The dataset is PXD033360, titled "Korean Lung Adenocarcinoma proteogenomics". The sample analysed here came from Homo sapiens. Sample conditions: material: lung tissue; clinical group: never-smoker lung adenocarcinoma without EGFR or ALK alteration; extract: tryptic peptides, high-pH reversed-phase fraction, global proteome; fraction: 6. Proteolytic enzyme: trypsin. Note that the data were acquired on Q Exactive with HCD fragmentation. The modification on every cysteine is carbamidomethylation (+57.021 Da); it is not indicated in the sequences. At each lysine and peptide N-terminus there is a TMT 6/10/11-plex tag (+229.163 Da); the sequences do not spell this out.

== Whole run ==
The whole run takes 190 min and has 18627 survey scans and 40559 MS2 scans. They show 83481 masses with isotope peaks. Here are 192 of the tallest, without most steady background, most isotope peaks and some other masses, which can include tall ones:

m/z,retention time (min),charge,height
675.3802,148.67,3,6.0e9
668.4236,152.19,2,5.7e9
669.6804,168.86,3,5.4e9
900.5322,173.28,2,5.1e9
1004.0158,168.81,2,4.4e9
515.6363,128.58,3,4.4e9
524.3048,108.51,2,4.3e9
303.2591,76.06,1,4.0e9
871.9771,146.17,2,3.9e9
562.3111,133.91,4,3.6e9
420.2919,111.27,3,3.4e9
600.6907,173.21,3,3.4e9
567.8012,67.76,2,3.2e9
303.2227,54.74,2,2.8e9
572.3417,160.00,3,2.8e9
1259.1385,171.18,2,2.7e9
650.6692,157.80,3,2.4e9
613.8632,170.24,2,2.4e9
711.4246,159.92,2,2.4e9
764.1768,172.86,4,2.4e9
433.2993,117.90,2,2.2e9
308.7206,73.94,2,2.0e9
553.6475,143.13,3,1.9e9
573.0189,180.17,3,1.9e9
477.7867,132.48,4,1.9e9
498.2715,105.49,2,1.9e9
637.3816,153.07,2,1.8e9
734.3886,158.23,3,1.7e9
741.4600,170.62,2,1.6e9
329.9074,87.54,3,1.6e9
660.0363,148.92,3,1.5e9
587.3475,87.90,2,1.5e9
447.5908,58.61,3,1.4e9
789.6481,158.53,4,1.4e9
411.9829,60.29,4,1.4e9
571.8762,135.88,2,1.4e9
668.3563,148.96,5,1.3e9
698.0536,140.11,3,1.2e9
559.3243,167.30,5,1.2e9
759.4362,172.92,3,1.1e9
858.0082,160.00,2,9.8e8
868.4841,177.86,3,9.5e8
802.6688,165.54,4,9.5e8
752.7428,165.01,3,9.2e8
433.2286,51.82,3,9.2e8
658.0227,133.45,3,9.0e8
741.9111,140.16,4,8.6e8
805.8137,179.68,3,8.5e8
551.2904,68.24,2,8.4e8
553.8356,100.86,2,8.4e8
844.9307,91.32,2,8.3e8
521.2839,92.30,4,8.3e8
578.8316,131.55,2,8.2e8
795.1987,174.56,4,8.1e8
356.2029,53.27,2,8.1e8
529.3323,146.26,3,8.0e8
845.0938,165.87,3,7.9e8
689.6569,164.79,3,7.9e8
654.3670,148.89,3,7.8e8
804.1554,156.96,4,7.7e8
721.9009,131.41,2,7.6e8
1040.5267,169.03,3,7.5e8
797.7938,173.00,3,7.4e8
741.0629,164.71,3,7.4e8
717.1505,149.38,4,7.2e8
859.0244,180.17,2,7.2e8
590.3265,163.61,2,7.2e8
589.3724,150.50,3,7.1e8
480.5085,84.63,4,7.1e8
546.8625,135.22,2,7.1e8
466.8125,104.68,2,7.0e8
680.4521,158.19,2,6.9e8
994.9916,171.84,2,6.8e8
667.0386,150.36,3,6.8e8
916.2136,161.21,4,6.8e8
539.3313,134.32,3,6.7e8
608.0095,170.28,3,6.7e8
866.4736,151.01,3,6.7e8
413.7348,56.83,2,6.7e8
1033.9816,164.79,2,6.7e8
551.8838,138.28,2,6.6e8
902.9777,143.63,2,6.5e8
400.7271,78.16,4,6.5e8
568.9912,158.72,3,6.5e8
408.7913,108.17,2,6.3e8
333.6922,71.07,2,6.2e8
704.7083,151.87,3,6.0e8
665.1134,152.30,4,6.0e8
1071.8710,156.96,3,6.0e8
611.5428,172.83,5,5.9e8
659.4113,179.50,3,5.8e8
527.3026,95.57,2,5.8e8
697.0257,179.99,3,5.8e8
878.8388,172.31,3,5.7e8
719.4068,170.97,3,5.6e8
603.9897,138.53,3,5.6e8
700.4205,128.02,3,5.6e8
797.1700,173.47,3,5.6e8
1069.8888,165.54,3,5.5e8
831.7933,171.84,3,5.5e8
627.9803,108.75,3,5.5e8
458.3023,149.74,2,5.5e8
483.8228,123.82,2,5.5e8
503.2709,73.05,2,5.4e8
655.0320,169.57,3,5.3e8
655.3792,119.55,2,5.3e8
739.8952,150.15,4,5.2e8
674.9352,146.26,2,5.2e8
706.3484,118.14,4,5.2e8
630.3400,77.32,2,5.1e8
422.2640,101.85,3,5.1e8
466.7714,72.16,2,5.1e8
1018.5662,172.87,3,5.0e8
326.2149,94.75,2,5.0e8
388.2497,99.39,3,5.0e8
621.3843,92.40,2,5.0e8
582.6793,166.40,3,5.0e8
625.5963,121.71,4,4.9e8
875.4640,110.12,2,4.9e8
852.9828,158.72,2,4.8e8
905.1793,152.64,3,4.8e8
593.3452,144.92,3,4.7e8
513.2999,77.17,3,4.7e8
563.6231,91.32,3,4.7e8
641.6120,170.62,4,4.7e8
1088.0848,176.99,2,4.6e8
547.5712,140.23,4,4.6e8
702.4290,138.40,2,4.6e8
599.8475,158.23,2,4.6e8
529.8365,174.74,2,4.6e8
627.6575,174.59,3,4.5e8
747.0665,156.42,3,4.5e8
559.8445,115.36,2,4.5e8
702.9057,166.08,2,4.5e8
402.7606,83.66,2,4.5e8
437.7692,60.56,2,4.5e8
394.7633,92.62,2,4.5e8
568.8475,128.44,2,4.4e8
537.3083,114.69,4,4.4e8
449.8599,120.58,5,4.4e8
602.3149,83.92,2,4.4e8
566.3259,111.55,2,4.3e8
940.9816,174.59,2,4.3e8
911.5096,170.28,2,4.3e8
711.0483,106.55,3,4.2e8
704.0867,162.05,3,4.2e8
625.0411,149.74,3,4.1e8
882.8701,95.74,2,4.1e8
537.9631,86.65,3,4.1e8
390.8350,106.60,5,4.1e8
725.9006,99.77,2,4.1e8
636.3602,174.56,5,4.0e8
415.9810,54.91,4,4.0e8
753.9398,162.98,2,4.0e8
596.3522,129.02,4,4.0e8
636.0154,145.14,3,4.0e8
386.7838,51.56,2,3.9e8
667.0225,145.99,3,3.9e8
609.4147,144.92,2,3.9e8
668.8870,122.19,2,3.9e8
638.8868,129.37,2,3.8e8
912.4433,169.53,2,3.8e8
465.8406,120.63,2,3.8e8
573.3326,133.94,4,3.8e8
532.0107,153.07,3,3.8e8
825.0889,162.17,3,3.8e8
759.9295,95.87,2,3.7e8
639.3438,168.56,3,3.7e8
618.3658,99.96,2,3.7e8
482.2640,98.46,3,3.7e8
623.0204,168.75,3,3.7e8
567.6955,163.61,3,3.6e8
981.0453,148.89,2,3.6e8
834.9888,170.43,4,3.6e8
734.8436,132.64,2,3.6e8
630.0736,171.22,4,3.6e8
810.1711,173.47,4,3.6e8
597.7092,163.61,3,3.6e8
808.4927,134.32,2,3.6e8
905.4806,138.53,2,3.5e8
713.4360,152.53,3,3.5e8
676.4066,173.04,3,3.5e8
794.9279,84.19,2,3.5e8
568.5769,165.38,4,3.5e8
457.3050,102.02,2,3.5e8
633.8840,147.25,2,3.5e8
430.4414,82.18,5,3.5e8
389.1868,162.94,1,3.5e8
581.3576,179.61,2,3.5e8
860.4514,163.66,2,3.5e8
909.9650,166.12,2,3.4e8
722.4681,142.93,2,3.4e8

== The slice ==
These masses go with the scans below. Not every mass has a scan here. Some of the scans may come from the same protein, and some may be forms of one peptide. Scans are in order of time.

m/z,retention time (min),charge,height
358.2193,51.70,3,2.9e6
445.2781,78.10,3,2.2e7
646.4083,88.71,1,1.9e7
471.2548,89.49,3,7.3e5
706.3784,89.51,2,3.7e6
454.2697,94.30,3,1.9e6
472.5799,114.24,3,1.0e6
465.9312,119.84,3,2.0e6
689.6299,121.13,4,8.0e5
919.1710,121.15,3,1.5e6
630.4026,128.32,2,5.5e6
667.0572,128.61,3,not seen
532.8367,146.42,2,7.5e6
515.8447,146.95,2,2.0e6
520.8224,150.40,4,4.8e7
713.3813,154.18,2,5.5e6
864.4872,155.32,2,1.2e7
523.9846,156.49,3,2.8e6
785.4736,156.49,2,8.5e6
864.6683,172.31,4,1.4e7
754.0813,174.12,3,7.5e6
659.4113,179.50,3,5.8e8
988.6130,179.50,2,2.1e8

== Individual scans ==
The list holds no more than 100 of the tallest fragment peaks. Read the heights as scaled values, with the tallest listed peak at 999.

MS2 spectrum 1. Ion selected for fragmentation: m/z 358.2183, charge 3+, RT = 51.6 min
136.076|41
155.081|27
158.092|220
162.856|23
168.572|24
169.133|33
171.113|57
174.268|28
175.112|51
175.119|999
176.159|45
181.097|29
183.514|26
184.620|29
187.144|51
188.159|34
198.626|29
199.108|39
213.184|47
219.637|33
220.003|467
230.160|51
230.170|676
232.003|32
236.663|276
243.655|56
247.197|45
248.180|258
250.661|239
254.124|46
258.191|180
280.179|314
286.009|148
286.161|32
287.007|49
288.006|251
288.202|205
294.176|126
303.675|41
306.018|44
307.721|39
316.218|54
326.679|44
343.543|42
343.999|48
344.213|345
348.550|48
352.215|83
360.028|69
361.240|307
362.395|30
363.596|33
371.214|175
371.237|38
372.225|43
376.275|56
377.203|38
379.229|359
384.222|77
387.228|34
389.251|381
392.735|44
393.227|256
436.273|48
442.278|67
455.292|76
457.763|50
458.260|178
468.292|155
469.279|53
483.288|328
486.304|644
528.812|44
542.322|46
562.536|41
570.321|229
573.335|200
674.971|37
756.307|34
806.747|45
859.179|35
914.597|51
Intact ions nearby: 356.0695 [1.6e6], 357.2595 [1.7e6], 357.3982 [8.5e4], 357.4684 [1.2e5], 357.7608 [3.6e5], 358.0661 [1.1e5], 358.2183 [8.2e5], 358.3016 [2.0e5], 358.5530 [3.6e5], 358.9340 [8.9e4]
Peak assignments:
158.092  y(1)-NH3
171.113  internal PT-CO
175.119  y(1)
181.097  internal PT-H2O
199.108  internal PT
230.170  whole tag
243.655  y(4)^2
250.661  b(2)^2
288.202  y(2)
294.176  b(3)^2
316.218  a(1)
344.213  b(1)
352.215  precursor-H2O^3
371.237  y(3)-H2O
372.225  y(3)-NH3
384.222  b(5)-H2O^2
389.251  y(3)
393.227  b(5)^2
468.292  y(4)-H2O
469.279  y(4)-NH3
483.288  b(2)-NH3
486.304  y(4)
570.321  b(3)-NH3
573.335  y(5)
Leading candidate: NRSPTIR
Chance of being right: 99%
Source protein: Brefeldin A-inhibited guanine nucleotide-exchange protein 1 (ARFGEF1, Q9Y6D6) (or a close relative)

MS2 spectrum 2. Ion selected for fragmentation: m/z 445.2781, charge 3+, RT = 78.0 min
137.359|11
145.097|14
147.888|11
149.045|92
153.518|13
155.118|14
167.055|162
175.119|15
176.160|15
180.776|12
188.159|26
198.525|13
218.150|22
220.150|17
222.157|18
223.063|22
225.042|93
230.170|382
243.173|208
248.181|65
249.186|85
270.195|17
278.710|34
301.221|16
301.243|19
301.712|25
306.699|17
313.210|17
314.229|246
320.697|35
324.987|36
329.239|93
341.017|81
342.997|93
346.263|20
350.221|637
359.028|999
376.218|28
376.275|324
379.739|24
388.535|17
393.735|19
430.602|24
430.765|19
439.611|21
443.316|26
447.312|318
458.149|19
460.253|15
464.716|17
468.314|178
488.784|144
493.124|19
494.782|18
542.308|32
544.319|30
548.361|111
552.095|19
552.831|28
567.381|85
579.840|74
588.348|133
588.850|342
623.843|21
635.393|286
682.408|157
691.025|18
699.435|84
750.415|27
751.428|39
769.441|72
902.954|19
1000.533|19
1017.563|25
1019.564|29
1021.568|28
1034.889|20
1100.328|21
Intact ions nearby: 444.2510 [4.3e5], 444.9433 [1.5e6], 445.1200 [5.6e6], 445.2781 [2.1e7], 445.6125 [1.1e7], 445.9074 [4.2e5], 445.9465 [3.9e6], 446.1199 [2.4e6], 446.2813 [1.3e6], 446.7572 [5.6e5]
Peak assignments:
230.170  whole tag
243.173  b(2)^2
301.243  a(1)
329.239  b(1)
350.221  b(4)^2
376.275  y(1)
393.735  b(5)^2
447.312  y(2)
468.314  b(2)-NH3
494.782  y(7)-NH3^2
548.361  y(3)
567.381  b(3)-NH3
635.393  y(4)
682.408  b(4)-NH3
699.435  b(4)
750.415  y(5)
769.441  b(5)-NH3
Leading candidate: VRVDSTAK
Chance of being right: 99%
Source protein: T-complex protein 1 subunit beta (CCT2, P78371)

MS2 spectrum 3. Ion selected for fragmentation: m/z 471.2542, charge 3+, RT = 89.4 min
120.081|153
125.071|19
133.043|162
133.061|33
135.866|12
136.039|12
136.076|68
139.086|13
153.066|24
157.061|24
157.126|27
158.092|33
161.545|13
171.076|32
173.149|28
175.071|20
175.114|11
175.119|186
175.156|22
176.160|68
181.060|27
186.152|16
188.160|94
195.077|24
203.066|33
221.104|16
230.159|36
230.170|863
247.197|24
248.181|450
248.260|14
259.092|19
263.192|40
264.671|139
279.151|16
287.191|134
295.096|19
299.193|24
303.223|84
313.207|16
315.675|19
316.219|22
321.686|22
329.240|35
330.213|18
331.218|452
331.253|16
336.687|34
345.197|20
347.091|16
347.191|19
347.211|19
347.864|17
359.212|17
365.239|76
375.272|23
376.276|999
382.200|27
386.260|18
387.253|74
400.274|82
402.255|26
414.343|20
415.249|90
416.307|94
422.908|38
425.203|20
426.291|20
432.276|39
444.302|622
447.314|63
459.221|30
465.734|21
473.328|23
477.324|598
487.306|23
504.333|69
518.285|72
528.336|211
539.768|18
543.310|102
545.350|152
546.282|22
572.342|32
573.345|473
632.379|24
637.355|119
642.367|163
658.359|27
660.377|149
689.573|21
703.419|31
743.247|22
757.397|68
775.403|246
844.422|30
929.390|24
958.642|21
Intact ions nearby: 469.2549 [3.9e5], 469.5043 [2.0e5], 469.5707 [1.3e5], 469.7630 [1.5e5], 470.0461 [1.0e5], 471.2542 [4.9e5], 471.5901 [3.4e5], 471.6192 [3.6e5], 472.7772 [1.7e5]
Peak assignments:
133.043  immonium C(cam)
175.071  internal SD-CO
203.066  internal SD
230.159  y(2)-H2O^2
230.170  whole tag
303.223  a(1)
331.218  b(1)
376.276  y(1)
416.307  a(2)
426.291  b(2)-H2O
444.302  b(2)
477.324  y(2)
545.350  a(3)
573.345  b(3)
632.379  a(4)
637.355  y(3)
642.367  b(4)-H2O
660.377  b(4)
757.397  b(5)-H2O
775.403  b(5)
Leading candidate: TLESDCTK
Chance of being right: 99%
Source protein: Conserved oligomeric Golgi complex subunit 4 (COG4, Q9H9E3)

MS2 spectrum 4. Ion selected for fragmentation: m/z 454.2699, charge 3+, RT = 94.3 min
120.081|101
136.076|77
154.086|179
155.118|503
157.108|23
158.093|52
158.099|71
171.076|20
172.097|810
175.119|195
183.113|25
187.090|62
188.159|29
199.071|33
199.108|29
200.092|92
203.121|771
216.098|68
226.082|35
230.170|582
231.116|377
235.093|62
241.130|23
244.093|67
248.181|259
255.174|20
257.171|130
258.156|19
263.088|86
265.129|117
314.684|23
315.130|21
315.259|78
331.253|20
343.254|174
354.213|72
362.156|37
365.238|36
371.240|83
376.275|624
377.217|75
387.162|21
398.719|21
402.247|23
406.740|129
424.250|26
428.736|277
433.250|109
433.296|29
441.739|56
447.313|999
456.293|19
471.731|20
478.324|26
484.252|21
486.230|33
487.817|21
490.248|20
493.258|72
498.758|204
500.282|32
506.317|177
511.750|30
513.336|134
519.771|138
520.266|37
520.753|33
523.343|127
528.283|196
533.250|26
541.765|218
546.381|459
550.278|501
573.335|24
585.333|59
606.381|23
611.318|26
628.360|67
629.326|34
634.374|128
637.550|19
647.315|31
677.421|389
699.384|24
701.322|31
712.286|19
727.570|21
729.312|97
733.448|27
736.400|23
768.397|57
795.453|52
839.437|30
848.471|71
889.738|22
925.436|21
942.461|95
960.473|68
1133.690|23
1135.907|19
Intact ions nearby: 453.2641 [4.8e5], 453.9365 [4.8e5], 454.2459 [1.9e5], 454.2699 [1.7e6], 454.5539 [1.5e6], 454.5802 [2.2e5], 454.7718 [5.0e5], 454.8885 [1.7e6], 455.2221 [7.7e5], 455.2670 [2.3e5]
Peak assignments:
136.076  immonium Y
230.170  whole tag
257.171  y(2)^2
314.684  y(3)^2
315.259  a(1)
343.254  b(1)
376.275  y(1)
478.324  a(2)
506.317  b(2)
513.336  y(2)
606.381  a(3)
628.360  y(3)
634.374  b(3)
733.448  b(4)
848.471  b(5)
Leading candidate: IYQVDHK
Chance of being right: 90%
Source protein: Kelch-like protein 25 (KLHL25, Q9H0H3)

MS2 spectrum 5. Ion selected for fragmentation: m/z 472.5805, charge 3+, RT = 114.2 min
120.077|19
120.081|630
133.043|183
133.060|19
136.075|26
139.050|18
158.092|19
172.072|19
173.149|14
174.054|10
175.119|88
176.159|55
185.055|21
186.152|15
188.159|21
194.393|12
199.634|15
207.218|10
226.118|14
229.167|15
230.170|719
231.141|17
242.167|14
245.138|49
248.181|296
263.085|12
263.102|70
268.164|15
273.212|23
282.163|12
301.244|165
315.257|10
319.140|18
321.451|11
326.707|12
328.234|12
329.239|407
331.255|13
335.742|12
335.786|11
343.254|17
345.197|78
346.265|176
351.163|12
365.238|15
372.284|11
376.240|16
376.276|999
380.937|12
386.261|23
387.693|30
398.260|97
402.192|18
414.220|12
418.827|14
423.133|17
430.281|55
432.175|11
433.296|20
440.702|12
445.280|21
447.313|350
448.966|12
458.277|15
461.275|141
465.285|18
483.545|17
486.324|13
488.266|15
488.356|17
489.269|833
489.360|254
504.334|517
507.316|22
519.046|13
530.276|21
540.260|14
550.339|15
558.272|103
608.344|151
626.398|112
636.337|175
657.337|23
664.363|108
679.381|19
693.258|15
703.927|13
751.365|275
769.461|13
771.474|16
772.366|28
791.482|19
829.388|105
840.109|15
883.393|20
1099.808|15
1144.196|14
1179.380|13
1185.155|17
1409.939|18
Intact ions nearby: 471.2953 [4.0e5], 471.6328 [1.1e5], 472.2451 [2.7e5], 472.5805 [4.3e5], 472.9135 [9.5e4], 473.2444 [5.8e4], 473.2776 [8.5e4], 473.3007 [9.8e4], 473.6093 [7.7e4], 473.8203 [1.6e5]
Peak assignments:
120.081  immonium F
133.043  immonium C(cam)
230.170  whole tag
263.102  internal FD
301.244  a(1)
329.239  b(1)
376.276  y(1)
423.133  internal CFD
447.313  y(2)
461.275  a(2)
486.324  y(3)-H2O
489.269  b(2)
504.334  y(3)
608.344  a(3)
636.337  b(3)
664.363  y(4)
751.365  b(4)
Leading candidate: VCFDCGAK picked at isotope +1
Chance of being right: 99%
Source protein: ADP-ribosylation factor GTPase-activating protein 3 (ARFGAP3, Q9NP61)

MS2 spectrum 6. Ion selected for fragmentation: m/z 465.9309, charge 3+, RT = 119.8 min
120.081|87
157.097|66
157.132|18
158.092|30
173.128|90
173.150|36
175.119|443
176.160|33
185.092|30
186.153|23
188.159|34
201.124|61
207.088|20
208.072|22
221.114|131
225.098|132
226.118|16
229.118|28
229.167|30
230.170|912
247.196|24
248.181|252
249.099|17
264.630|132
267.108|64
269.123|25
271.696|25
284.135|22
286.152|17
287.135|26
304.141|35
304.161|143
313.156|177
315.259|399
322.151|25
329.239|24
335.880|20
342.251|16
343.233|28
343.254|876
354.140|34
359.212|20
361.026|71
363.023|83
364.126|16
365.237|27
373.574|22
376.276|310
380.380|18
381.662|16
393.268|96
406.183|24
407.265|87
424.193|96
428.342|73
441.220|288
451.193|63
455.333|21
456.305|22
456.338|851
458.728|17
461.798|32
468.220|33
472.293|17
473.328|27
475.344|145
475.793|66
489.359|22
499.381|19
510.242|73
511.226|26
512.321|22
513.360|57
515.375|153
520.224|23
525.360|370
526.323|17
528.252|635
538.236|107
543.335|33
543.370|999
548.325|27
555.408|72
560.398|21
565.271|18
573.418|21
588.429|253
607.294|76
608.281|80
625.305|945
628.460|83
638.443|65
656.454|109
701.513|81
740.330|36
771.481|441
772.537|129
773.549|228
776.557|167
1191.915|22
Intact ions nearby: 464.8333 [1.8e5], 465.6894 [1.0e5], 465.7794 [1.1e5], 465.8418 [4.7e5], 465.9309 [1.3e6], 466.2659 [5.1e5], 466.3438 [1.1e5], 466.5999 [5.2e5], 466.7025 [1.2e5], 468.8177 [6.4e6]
Peak assignments:
157.097  internal PS-CO
158.092  y(1)-NH3
173.128  internal LS-CO
175.119  y(1)
185.092  internal PS
201.124  internal LS
207.088  internal SH-H2O
221.114  y(3)^2
225.098  internal SH
229.118  internal LD
230.170  whole tag
249.099  internal HE-H2O
264.630  y(4)^2
267.108  internal HE
286.152  y(2)-H2O
287.135  y(2)-NH3
304.141  internal PSH-H2O
304.161  y(2)
313.156  y(5)^2
315.259  a(1)
322.151  internal PSH
343.254  b(1)
354.140  internal SHE
424.193  y(3)-NH3
428.342  a(2)
441.220  y(3)
451.193  internal PSHE
456.338  b(2)
510.242  y(4)-H2O
511.226  y(4)-NH3
515.375  a(3)
525.360  b(3)-H2O
528.252  y(4)
543.370  b(3)
607.294  y(5)-H2O
608.281  y(5)-NH3
625.305  y(5)
628.460  a(4)
638.443  b(4)-H2O
656.454  b(4)
740.330  y(6)
771.481  b(5)
Leading candidate: LLSLDPSHER
Chance of being right: 99%
Source protein: Prolyl 4-hydroxylase subunit alpha-2 (P4HA2, O15460)

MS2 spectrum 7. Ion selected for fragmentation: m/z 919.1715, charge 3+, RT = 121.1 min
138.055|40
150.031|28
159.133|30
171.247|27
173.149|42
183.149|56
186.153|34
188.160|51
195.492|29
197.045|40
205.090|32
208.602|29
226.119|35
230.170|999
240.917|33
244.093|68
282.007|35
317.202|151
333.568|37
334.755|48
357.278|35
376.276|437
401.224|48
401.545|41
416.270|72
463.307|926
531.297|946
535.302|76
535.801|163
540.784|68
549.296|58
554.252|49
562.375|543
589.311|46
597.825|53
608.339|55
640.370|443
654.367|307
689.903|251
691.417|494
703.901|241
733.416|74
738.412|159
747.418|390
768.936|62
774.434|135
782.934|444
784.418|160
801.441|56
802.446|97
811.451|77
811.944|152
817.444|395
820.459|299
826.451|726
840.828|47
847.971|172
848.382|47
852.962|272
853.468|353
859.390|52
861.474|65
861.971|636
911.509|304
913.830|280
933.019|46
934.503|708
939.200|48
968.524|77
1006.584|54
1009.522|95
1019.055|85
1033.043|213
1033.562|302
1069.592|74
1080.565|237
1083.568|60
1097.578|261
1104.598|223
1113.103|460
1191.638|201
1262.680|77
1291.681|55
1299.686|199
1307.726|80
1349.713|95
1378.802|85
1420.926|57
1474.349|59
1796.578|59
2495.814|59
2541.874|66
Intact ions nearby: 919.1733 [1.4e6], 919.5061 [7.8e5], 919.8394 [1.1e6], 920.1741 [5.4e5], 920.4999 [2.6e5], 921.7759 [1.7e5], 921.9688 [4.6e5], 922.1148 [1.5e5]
Peak assignments:
226.119  internal PQ
230.170  whole tag
244.093  internal NE
317.202  b(1)
376.276  y(1)
401.224  b(5)^2
416.270  b(2)
463.307  y(2)
531.297  b(3)
540.784  b(8)-NH3^2
549.296  b(8)^2
562.375  y(3)
589.311  b(9)-NH3^2
597.825  b(9)^2
654.367  b(10)^2
691.417  y(4)
703.901  b(11)^2
738.412  b(12)-H2O^2
747.418  b(12)^2
782.934  b(13)^2
784.418  b(5)-NH3
801.441  b(5)
802.446  y(5)-H2O
817.444  b(14)-H2O^2
820.459  y(5)
826.451  b(14)^2
852.962  b(15)-H2O^2
853.468  b(15)-H2O^2 iso1
861.971  b(15)^2
911.509  b(16)^2
934.503  y(6)
968.524  b(17)^2
1009.522  b(7)-NH3
1033.043  b(18)^2
1033.562  y(7)
1080.565  b(8)-NH3
1113.103  y(19)^2
1191.638  y(9)
1262.680  y(10)
1307.726  b(10)
1349.713  y(11)
Leading candidate: SVDNRPQAPLVSASAVNEEVSK
Chance of being right: 99%
Source protein: Brefeldin A-inhibited guanine nucleotide-exchange protein 1 (ARFGEF1, Q9Y6D6)

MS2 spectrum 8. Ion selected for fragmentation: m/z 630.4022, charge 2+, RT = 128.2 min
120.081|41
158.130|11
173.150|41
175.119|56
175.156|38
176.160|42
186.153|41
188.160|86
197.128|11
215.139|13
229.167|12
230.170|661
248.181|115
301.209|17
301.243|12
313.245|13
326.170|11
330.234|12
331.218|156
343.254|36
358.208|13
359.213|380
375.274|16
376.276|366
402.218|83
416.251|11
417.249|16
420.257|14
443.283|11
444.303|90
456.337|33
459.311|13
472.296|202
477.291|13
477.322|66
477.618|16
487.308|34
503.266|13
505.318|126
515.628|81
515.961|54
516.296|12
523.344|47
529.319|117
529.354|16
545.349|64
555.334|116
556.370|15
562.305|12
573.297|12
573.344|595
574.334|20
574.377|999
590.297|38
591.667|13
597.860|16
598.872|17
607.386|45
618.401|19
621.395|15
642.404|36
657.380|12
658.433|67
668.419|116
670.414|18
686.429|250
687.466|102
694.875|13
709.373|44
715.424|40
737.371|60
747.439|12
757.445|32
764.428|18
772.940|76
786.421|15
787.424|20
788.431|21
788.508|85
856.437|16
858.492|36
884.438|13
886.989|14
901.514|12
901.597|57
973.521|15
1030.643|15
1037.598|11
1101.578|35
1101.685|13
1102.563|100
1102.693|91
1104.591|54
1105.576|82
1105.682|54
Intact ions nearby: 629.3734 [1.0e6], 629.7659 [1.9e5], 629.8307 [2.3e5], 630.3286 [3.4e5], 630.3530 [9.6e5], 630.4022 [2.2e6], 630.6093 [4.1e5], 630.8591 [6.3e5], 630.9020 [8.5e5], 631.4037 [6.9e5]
Peak assignments:
197.128  internal LT-H2O
215.139  internal LT
230.170  whole tag
331.218  a(1)
359.213  b(1)
376.276  y(1)
444.303  a(2)
459.311  y(2)-H2O
472.296  b(2)
477.322  y(2)
545.349  a(3)
555.334  b(3)-H2O
556.370  y(3)-H2O
573.344  b(3)
574.377  y(3)
621.395  precursor-H2O^2
658.433  a(4)
668.419  b(4)-H2O
686.429  b(4)
687.466  y(4)
788.508  y(5)
901.597  y(6)
Leading candidate: ELTIPTK
Chance of being right: 99%
Source protein: Brefeldin A-inhibited guanine nucleotide-exchange protein 1 (ARFGEF1, Q9Y6D6)

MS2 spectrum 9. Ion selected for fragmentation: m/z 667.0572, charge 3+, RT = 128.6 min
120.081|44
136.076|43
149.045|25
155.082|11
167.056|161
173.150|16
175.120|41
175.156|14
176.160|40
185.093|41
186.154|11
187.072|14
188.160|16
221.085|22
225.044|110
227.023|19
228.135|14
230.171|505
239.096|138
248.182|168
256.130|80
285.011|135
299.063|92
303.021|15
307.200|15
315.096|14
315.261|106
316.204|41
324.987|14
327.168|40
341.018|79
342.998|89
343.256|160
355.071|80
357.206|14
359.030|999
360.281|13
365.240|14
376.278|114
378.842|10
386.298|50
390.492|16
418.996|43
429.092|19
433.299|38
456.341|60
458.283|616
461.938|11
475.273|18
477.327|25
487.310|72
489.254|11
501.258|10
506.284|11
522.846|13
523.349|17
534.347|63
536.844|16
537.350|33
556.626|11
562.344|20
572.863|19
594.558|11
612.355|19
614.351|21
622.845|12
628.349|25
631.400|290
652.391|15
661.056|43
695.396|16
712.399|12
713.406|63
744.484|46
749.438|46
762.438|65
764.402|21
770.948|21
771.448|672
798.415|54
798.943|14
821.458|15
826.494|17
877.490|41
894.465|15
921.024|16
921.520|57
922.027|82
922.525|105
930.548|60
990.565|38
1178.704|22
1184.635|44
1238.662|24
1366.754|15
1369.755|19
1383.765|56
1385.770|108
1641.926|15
Peak assignments:
230.171  whole tag
256.130  internal PGT
307.200  y(4)-H2O^2
315.261  a(1)
316.204  y(4)^2
343.256  b(1)
376.278  y(1)
458.283  b(2)
477.327  y(2)
534.347  y(3)
612.355  b(4)
628.349  b(10)^2
631.400  y(4)
661.056  precursor-H2O^3
695.396  b(5)-H2O
713.406  b(5)
744.484  y(5)
762.438  y(13)-H2O^2
771.448  y(13)^2
826.494  b(6)
930.548  y(7)
1238.662  b(10)-NH3
Leading candidate: LDPGTISRGELPGTK
Chance of being right: 99%
Source protein: Prolyl 4-hydroxylase subunit alpha-2 (P4HA2, O15460)

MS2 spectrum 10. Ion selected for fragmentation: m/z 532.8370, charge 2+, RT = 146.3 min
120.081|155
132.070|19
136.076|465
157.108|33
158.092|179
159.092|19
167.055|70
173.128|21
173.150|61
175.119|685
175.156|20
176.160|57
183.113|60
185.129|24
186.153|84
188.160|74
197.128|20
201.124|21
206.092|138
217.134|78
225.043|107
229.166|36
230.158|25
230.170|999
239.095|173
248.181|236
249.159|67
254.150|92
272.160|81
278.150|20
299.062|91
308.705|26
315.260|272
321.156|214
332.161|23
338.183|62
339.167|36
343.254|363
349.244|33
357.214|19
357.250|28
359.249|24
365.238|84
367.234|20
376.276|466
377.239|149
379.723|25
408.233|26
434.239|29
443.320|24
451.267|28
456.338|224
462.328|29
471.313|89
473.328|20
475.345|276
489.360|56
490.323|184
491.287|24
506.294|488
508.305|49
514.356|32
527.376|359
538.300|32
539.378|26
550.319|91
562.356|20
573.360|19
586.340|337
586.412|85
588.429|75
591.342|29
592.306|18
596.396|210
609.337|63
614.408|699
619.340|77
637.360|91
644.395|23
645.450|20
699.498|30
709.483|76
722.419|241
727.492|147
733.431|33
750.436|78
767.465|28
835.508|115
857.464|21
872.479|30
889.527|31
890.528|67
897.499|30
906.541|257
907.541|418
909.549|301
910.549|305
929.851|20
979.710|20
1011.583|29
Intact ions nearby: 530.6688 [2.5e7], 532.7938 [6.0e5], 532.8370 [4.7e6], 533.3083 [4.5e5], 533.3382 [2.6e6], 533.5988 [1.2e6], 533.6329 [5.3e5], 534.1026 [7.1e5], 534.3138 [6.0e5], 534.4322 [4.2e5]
Peak assignments:
136.076  immonium Y
157.108  y(1)-H2O
158.092  y(1)-NH3
175.119  y(1)
230.170  whole tag
254.150  internal LAS-H2O
272.160  internal LAS
315.260  a(1)
321.156  y(2)-NH3
338.183  y(2)
343.254  b(1)
434.239  y(3)-NH3
451.267  y(3)
456.338  b(2)
527.376  b(3)
538.300  y(4)
586.412  a(4)
592.306  y(5)-NH3
596.396  b(4)-H2O
609.337  y(5)
614.408  b(4)
699.498  a(5)
709.483  b(5)-H2O
722.419  y(6)
727.492  b(5)
Leading candidate: LLASLYR
Chance of being right: 99%
Source protein: Nuclear pore complex protein Nup107 (NUP107, P57740)

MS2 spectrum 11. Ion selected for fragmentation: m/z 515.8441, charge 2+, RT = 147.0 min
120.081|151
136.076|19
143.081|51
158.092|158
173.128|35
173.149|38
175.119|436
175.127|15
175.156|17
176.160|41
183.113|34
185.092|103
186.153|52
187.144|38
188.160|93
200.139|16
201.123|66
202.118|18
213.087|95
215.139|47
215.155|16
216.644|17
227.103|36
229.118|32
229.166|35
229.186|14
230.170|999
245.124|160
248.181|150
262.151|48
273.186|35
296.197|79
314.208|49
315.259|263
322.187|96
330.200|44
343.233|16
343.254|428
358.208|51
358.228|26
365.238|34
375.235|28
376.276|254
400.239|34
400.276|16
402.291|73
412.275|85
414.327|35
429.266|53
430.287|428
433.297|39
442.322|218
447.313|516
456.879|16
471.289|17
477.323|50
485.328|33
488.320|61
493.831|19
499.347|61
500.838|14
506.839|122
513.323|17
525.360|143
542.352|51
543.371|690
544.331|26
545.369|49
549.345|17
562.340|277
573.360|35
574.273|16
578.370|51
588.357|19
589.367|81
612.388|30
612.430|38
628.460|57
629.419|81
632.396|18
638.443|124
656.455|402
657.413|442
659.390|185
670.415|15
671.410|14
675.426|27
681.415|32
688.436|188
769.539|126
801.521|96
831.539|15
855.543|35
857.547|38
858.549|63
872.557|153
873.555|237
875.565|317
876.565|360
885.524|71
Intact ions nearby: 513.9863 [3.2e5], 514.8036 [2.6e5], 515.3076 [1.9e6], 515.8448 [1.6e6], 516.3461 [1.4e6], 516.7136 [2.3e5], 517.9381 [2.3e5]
Peak assignments:
158.092  y(1)-NH3
175.119  y(1)
230.170  whole tag
245.124  y(2)-NH3
262.151  y(2)
296.197  internal VTL-H2O
314.208  internal VTL
315.259  a(1)
343.254  b(1)
358.208  y(3)-NH3
375.235  y(3)
414.327  a(2)
442.322  b(2)
471.289  y(4)-NH3
488.320  y(4)
506.839  precursor-H2O^2
525.360  b(3)-H2O
543.371  b(3)
589.367  y(5)
628.460  a(4)
638.443  b(4)-H2O
656.455  b(4)
671.410  y(6)-NH3
688.436  y(6)
769.539  b(5)
Leading candidate: LVTLLSR
Chance of being right: 80%
Other possibilities: LVTLISR, 20%
I/L variants: identical fragment masses.
Source protein: Docking protein 3 (DOK3, Q7L591) (or a close relative)
Probable second peptide in the scan: LSLNIDPDAK, charge 3, m/z 515.31; its peaks: y(1) 376.276, b(2) 430.287, y(2) 447.313, y(3) 562.340, b(4) 657.413, y(4) 659.390, b(6) 885.524

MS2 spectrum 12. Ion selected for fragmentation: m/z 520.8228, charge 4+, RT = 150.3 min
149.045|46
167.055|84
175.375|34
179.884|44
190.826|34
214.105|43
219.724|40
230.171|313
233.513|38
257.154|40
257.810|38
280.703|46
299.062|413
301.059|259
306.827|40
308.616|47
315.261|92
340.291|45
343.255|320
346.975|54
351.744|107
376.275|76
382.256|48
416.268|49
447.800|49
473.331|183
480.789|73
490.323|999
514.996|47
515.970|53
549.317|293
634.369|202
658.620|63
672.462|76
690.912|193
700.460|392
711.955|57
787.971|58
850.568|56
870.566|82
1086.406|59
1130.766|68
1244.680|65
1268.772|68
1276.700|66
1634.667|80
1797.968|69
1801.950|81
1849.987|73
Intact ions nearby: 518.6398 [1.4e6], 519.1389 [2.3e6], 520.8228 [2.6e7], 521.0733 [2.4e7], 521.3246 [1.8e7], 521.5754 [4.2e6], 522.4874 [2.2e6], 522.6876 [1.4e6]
Peak assignments:
230.171  whole tag
315.261  a(1)
343.255  b(1)
351.744  y(4)^2
376.275  y(1)
416.268  y(5)^2
480.789  y(6)^2
490.323  b(2)
549.317  y(7)^2
634.369  y(9)^2
672.462  a(4)
690.912  y(10)^2
700.460  b(4)
870.566  b(6)
Leading candidate: IFPLLGLHEEGLRK
Chance of being right: 99%
Source protein: Conserved oligomeric Golgi complex subunit 4 (COG4, Q9H9E3)

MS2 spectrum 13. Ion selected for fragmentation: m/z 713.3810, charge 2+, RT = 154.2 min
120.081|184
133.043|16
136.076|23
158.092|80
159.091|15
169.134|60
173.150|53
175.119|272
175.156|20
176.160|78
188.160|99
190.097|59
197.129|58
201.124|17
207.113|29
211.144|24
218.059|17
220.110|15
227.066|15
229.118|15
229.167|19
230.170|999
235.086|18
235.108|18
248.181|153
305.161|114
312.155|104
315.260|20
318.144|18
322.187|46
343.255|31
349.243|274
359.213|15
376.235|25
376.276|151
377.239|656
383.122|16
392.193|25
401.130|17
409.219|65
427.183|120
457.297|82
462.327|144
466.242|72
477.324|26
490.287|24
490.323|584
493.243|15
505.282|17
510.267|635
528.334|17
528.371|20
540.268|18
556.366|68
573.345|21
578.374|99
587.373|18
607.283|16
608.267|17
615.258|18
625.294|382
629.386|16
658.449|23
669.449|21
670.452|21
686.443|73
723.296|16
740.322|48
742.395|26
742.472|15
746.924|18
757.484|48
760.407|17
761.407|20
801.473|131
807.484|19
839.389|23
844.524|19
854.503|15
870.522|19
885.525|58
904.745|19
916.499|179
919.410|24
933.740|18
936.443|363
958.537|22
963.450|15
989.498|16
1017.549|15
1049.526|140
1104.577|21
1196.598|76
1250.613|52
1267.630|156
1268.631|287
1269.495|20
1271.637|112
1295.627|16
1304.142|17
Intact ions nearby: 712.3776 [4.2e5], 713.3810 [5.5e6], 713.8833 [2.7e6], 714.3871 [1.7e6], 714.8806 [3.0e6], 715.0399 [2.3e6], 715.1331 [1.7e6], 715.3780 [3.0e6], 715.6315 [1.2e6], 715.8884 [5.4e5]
Peak assignments:
120.081  immonium F
158.092  y(1)-NH3
169.134  internal PV-CO
175.119  y(1)
197.129  internal PV
207.113  internal SF-CO
211.144  internal LP
230.170  whole tag
235.108  internal SF
305.161  y(2)-NH3
312.155  internal PVD
322.187  y(2)
349.243  a(1)
377.239  b(1)
392.193  y(3)-NH3
409.219  y(3)
427.183  internal PVDD
462.327  a(2)
490.323  b(2)
493.243  y(4)-NH3
510.267  y(4)
587.373  b(3)
607.283  y(5)-H2O
608.267  y(5)-NH3
615.258  internal PVDDTS
625.294  y(5)
658.449  a(4)
686.443  b(4)
723.296  y(6)-NH3
740.322  y(6)
801.473  b(5)
839.389  y(7)
916.499  b(6)
919.410  y(8)-NH3
936.443  y(8)
1017.549  b(7)
1049.526  y(9)
1104.577  b(8)
Leading candidate: FLPVDDTSFR
Chance of being right: 99%
Source protein: Fatty acid synthase (FASN, P49327)

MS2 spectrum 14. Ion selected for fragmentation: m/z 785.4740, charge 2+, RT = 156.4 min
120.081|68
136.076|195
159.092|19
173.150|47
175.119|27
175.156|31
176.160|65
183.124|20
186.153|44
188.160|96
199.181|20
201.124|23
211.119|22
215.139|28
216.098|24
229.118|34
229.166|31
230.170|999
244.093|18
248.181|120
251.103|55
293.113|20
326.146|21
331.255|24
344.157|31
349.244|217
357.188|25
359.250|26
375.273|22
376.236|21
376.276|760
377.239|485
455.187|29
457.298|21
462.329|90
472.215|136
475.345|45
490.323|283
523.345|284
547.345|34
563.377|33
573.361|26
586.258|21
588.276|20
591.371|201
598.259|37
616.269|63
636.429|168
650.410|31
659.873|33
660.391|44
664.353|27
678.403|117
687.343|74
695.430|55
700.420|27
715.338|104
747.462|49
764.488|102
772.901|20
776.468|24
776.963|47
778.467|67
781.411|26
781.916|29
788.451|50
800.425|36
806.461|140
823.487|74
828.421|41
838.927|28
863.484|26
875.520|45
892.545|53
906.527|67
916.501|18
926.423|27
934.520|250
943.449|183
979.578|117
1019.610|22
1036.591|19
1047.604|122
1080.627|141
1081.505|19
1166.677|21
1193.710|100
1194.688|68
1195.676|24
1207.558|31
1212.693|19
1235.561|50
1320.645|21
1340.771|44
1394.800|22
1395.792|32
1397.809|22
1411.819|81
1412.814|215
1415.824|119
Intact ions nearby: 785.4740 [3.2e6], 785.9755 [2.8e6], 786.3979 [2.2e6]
Peak assignments:
120.081  immonium F
215.139  internal LT
216.098  internal SQ
230.170  whole tag
326.146  internal SQQ-H2O
344.157  internal SQQ
349.244  a(1)
359.250  y(1)-NH3
376.276  y(1)
377.239  b(1)
462.329  a(2)
490.323  b(2)
523.345  y(2)
563.377  a(3)
573.361  b(3)-H2O
591.371  b(3)
636.429  y(3)
650.410  a(4)
660.391  b(4)-H2O
678.403  b(4)
747.462  y(4)-NH3
764.488  y(4)
776.468  precursor-H2O^2
776.963  precursor-NH3^2
778.467  a(5)
788.451  b(5)-H2O
806.461  b(5)
875.520  y(5)-NH3
892.545  y(5)
906.527  a(6)
934.520  b(6)
979.578  y(6)
1019.610  a(7)
1047.604  b(7)
1080.627  y(7)
1193.710  y(8)
Leading candidate: FLTSQQLFK
Chance of being right: 99%
Source protein: Brefeldin A-inhibited guanine nucleotide-exchange protein 1 (ARFGEF1, Q9Y6D6)

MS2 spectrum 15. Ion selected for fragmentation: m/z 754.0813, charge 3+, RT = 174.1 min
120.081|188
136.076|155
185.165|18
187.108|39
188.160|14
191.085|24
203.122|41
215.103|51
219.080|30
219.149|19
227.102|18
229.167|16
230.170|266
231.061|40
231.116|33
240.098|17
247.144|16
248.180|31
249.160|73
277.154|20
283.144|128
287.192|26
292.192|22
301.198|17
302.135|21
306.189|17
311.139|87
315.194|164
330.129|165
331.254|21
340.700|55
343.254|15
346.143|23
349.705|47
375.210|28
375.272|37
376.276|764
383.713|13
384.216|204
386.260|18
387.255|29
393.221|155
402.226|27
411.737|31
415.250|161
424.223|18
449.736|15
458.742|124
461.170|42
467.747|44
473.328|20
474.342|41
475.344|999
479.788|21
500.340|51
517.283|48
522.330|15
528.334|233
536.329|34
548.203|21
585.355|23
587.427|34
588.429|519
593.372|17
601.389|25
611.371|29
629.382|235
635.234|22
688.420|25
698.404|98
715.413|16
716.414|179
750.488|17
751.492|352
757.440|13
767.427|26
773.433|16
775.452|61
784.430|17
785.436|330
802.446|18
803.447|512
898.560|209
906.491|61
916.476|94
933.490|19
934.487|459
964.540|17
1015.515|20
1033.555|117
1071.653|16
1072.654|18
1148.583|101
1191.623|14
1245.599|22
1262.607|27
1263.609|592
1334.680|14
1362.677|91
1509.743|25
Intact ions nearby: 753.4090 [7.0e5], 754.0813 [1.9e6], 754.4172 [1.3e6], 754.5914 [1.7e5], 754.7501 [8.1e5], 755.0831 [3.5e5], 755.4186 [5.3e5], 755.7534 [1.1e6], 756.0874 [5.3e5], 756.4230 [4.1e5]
Peak assignments:
120.081  immonium F
136.076  immonium Y
187.108  internal VD-CO
191.085  internal SM-CO
203.122  internal MV-CO
215.103  internal VD
219.080  internal SM
219.149  internal VF-CO
230.170  whole tag
231.061  internal DD
231.116  internal MV
247.144  internal VF
249.160  internal YI-CO
277.154  internal YI
283.144  internal FY-CO
287.192  b(1)
311.139  internal FY
330.129  internal VDD
346.143  internal MVD
376.276  y(1)
387.255  a(2)
415.250  b(2)
424.223  internal FYI
461.170  internal MVDD
475.344  y(2)
500.340  a(3)
528.334  b(3)
588.429  y(3)
601.389  a(4)
611.371  b(4)-H2O
629.382  b(4)
688.420  a(5)
698.404  b(5)-H2O
716.414  b(5)
751.492  y(4)
775.452  a(6)
785.436  b(6)-H2O
803.447  b(6)
898.560  y(5)
906.491  a(7)
916.476  b(7)-H2O
934.487  b(7)
1033.555  b(8)
1148.583  b(9)
1245.599  b(10)-H2O
1263.609  b(10)
1334.680  a(11)
1362.677  b(11)
1509.743  b(12)
Leading candidate: GQLTSSMVDDVFYIVK
Chance of being right: 99%
Source protein: Conserved oligomeric Golgi complex subunit 4 (COG4, Q9H9E3)

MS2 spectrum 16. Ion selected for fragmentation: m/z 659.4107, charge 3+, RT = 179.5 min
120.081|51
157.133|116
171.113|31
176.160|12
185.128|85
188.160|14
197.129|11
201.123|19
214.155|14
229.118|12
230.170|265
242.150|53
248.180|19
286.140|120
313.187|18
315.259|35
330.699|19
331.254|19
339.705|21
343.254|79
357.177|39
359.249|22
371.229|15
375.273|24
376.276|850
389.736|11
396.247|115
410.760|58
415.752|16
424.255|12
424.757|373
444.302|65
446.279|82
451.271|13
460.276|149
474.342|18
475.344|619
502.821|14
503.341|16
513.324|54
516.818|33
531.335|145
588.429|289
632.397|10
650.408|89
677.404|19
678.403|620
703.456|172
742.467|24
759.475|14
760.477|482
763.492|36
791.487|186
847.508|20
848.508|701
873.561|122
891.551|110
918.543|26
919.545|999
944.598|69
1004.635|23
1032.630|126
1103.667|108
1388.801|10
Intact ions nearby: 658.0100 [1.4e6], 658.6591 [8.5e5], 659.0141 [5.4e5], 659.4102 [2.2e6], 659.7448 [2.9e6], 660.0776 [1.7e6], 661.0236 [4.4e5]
Peak assignments:
120.081  immonium F
157.133  internal AI-CO
171.113  internal IG
185.128  internal AI
201.123  internal DL-CO
229.118  internal DL
230.170  whole tag
242.150  internal IGA
286.140  internal IGD
313.187  internal GAIA
315.259  a(1)
343.254  b(1)
357.177  internal AIGD
359.249  y(1)-NH3
376.276  y(1)
444.302  b(2)
475.344  y(2)
503.341  a(3)
513.324  b(3)-H2O
531.335  b(3)
588.429  y(3)
650.408  a(4)
678.403  b(4)
703.456  y(4)
742.467  y(5)-H2O
760.477  y(5)
763.492  a(5)
791.487  b(5)
848.508  b(6)
873.561  y(6)
891.551  a(7)
919.545  b(7)
944.598  y(7)
1004.635  a(8)
1032.630  b(8)
1103.667  b(9)
1388.801  b(12)
Leading candidate: LTSFIGAIAIGDLVK
Chance of being right: 99%
Source protein: T-complex protein 1 subunit beta (CCT2, P78371)

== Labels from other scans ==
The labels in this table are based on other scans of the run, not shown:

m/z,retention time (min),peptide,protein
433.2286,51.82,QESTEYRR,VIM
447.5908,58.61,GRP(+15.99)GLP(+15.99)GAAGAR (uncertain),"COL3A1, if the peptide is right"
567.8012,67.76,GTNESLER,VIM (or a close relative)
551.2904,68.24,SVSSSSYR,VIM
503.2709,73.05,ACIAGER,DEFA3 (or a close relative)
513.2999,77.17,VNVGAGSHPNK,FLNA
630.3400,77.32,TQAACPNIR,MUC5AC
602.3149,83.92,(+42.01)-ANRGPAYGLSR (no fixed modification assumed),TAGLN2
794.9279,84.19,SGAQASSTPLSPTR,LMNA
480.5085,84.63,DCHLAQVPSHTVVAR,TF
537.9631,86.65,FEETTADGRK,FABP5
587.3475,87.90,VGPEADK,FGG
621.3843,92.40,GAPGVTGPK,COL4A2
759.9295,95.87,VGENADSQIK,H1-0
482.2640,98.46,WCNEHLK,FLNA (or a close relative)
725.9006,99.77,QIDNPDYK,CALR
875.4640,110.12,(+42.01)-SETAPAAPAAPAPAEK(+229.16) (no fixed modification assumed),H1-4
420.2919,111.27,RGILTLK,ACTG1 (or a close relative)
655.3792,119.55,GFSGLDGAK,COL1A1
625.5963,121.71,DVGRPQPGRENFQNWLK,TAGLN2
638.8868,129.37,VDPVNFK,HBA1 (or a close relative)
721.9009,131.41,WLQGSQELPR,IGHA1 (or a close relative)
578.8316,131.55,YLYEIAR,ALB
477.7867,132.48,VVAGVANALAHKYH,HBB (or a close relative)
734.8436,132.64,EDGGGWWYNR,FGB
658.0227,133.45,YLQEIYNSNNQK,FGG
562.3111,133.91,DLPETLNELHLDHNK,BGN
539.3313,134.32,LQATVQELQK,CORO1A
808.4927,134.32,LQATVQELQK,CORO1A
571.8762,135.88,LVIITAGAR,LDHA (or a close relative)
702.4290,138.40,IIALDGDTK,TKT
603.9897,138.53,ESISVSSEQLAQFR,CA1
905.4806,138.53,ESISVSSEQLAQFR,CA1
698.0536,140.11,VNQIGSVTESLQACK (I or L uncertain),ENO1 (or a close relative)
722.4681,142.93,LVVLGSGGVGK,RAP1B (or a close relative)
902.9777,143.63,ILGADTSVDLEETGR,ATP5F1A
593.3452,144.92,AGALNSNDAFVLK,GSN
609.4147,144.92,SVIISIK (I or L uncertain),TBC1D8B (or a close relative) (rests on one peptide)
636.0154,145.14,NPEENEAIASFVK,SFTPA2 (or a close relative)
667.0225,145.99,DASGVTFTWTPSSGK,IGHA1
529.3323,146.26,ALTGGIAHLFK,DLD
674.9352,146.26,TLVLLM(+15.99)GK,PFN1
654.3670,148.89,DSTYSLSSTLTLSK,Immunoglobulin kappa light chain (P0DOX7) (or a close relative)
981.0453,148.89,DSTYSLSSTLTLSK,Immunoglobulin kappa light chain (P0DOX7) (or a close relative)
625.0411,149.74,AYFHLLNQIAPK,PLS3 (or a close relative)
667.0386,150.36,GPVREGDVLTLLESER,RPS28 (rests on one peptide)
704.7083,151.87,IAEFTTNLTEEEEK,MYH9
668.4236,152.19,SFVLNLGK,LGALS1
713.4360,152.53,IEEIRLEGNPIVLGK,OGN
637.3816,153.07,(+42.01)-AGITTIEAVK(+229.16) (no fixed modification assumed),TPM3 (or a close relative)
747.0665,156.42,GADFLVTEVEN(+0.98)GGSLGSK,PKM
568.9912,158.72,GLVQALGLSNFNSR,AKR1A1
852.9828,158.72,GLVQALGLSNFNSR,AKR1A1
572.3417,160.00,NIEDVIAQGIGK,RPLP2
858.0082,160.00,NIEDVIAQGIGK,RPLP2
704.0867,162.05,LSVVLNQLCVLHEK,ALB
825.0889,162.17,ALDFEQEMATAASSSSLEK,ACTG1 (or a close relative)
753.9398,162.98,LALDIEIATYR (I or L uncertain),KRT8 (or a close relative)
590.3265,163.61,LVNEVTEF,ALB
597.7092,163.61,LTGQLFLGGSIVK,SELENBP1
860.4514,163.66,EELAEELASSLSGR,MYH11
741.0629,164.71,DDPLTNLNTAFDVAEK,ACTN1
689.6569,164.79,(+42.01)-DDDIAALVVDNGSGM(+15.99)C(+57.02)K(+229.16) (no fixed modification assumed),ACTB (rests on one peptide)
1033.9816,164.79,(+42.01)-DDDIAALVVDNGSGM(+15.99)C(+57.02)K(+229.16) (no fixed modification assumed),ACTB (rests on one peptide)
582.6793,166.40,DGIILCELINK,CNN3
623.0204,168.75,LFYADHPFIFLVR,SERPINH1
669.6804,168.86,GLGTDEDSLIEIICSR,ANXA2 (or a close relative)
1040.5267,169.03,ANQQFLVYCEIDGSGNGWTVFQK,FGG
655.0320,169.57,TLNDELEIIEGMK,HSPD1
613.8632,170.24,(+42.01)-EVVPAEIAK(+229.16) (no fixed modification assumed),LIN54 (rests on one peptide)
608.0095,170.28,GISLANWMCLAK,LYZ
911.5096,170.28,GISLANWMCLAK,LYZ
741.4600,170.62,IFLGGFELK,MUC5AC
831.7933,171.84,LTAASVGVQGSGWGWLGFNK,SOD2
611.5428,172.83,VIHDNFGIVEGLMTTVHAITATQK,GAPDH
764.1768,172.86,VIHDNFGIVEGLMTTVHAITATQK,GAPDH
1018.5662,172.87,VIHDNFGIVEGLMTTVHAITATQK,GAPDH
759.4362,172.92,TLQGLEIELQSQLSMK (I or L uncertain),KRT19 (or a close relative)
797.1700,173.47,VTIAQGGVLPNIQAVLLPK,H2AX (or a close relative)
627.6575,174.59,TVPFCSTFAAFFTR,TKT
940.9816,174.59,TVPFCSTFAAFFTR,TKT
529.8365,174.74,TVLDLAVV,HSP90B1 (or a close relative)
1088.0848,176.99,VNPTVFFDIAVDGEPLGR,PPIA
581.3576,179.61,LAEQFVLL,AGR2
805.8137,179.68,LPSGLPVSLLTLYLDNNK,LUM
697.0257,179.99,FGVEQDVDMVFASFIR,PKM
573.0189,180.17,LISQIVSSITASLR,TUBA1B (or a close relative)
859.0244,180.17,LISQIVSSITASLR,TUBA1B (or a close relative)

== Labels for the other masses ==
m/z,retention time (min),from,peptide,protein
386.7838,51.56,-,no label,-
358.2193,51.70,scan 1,NRSPTIR,ARFGEF1 (or a close relative)
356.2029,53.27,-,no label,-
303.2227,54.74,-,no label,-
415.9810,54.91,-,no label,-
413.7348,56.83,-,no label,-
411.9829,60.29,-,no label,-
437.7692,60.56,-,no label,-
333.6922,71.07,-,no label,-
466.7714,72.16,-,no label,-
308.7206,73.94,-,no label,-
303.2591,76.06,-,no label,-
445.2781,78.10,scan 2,VRVDSTAK,CCT2
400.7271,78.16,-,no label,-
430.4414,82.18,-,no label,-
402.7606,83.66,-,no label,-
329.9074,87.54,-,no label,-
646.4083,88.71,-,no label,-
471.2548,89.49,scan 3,TLESDCTK,COG4
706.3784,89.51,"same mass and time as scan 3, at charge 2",TLESDCTK,COG4
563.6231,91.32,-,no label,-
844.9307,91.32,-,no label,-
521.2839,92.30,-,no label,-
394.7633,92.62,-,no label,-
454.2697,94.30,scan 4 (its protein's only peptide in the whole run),IYQVDHK,KLHL25 (rests on one peptide)
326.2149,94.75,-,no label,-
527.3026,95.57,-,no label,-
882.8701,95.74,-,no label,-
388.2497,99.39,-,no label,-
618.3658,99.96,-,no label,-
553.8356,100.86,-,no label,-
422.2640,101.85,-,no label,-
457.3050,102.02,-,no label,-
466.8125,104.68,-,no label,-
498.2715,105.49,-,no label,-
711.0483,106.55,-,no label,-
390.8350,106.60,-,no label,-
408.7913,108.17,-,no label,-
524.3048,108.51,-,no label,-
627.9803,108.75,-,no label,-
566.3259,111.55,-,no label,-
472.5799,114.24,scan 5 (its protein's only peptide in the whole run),VCFDCGAK picked at isotope +1,ARFGAP3 (rests on one peptide)
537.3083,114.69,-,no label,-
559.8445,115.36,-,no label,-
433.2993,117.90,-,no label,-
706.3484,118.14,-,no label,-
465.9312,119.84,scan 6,LLSLDPSHER,P4HA2
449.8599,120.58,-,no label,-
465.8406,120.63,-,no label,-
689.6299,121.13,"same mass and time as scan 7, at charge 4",SVDNRPQAPLVSASAVNEEVSK,ARFGEF1
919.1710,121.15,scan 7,SVDNRPQAPLVSASAVNEEVSK,ARFGEF1
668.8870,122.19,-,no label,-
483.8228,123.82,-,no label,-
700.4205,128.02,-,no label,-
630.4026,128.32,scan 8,ELTIPTK,ARFGEF1
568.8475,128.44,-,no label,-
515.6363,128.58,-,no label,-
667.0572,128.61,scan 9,LDPGTISRGELPGTK,P4HA2
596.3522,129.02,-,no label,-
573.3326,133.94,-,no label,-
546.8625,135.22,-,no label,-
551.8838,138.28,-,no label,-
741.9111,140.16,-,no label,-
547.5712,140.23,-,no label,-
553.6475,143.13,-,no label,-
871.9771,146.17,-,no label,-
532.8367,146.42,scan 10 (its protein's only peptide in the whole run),LLASLYR,NUP107 (rests on one peptide)
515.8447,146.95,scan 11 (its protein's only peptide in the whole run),LVTLLSR (I or L uncertain),DOK3 (or a close relative) (rests on one peptide)
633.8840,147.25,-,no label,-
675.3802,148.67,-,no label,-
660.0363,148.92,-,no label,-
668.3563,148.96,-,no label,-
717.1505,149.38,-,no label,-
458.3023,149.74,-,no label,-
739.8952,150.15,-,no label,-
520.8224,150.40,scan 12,IFPLLGLHEEGLRK,COG4
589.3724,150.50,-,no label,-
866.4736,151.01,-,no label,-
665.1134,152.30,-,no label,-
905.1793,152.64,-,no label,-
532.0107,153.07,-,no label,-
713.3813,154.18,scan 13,FLPVDDTSFR,FASN
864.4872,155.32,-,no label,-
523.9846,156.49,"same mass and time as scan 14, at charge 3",FLTSQQLFK,ARFGEF1
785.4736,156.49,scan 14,FLTSQQLFK,ARFGEF1
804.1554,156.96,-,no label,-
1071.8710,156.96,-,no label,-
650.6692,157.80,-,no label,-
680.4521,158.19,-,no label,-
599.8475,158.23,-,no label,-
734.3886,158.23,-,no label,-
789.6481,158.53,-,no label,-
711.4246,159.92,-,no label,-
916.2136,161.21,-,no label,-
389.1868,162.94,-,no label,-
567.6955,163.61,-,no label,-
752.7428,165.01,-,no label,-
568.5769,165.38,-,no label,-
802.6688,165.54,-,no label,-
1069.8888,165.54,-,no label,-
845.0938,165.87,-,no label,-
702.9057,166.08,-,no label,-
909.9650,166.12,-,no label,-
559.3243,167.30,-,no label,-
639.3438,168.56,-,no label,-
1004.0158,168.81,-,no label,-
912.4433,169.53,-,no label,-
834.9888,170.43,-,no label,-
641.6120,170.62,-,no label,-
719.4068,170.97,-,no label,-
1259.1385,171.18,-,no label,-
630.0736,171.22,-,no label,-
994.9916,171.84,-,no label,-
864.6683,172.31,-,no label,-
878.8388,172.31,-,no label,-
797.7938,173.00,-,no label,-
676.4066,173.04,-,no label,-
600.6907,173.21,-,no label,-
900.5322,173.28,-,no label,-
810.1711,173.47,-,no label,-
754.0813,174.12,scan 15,GQLTSSMVDDVFYIVK,COG4
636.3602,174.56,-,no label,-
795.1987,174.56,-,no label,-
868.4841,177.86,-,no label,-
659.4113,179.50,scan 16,LTSFIGAIAIGDLVK,CCT2
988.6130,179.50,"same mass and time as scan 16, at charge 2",LTSFIGAIAIGDLVK,CCT2

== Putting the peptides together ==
- Scans 1, 7, 8 and 14: 4 peptides of Brefeldin A-inhibited guanine nucleotide-exchange protein 1 (ARFGEF1, Q9Y6D6). These scans cover residues 889-895, 1247-1253, 1580-1601 and 1673-1681 of its 1849 residues. 1 of the peptides could also come from a close relative.
- Scans 2 and 16: 2 peptides of T-complex protein 1 subunit beta (CCT2, P78371). These scans cover residues 26-40 and 256-263 of its 535 residues.
- Scans 3, 12 and 15: 3 peptides of Conserved oligomeric Golgi complex subunit 4 (COG4, Q9H9E3). These scans cover residues 221-234, 444-459 and 564-571 of its 785 residues.
- Scans 6 and 9: 2 peptides of Prolyl 4-hydroxylase subunit alpha-2 (P4HA2, O15460). These scans cover residues 145-159 and 233-242 of its 535 residues.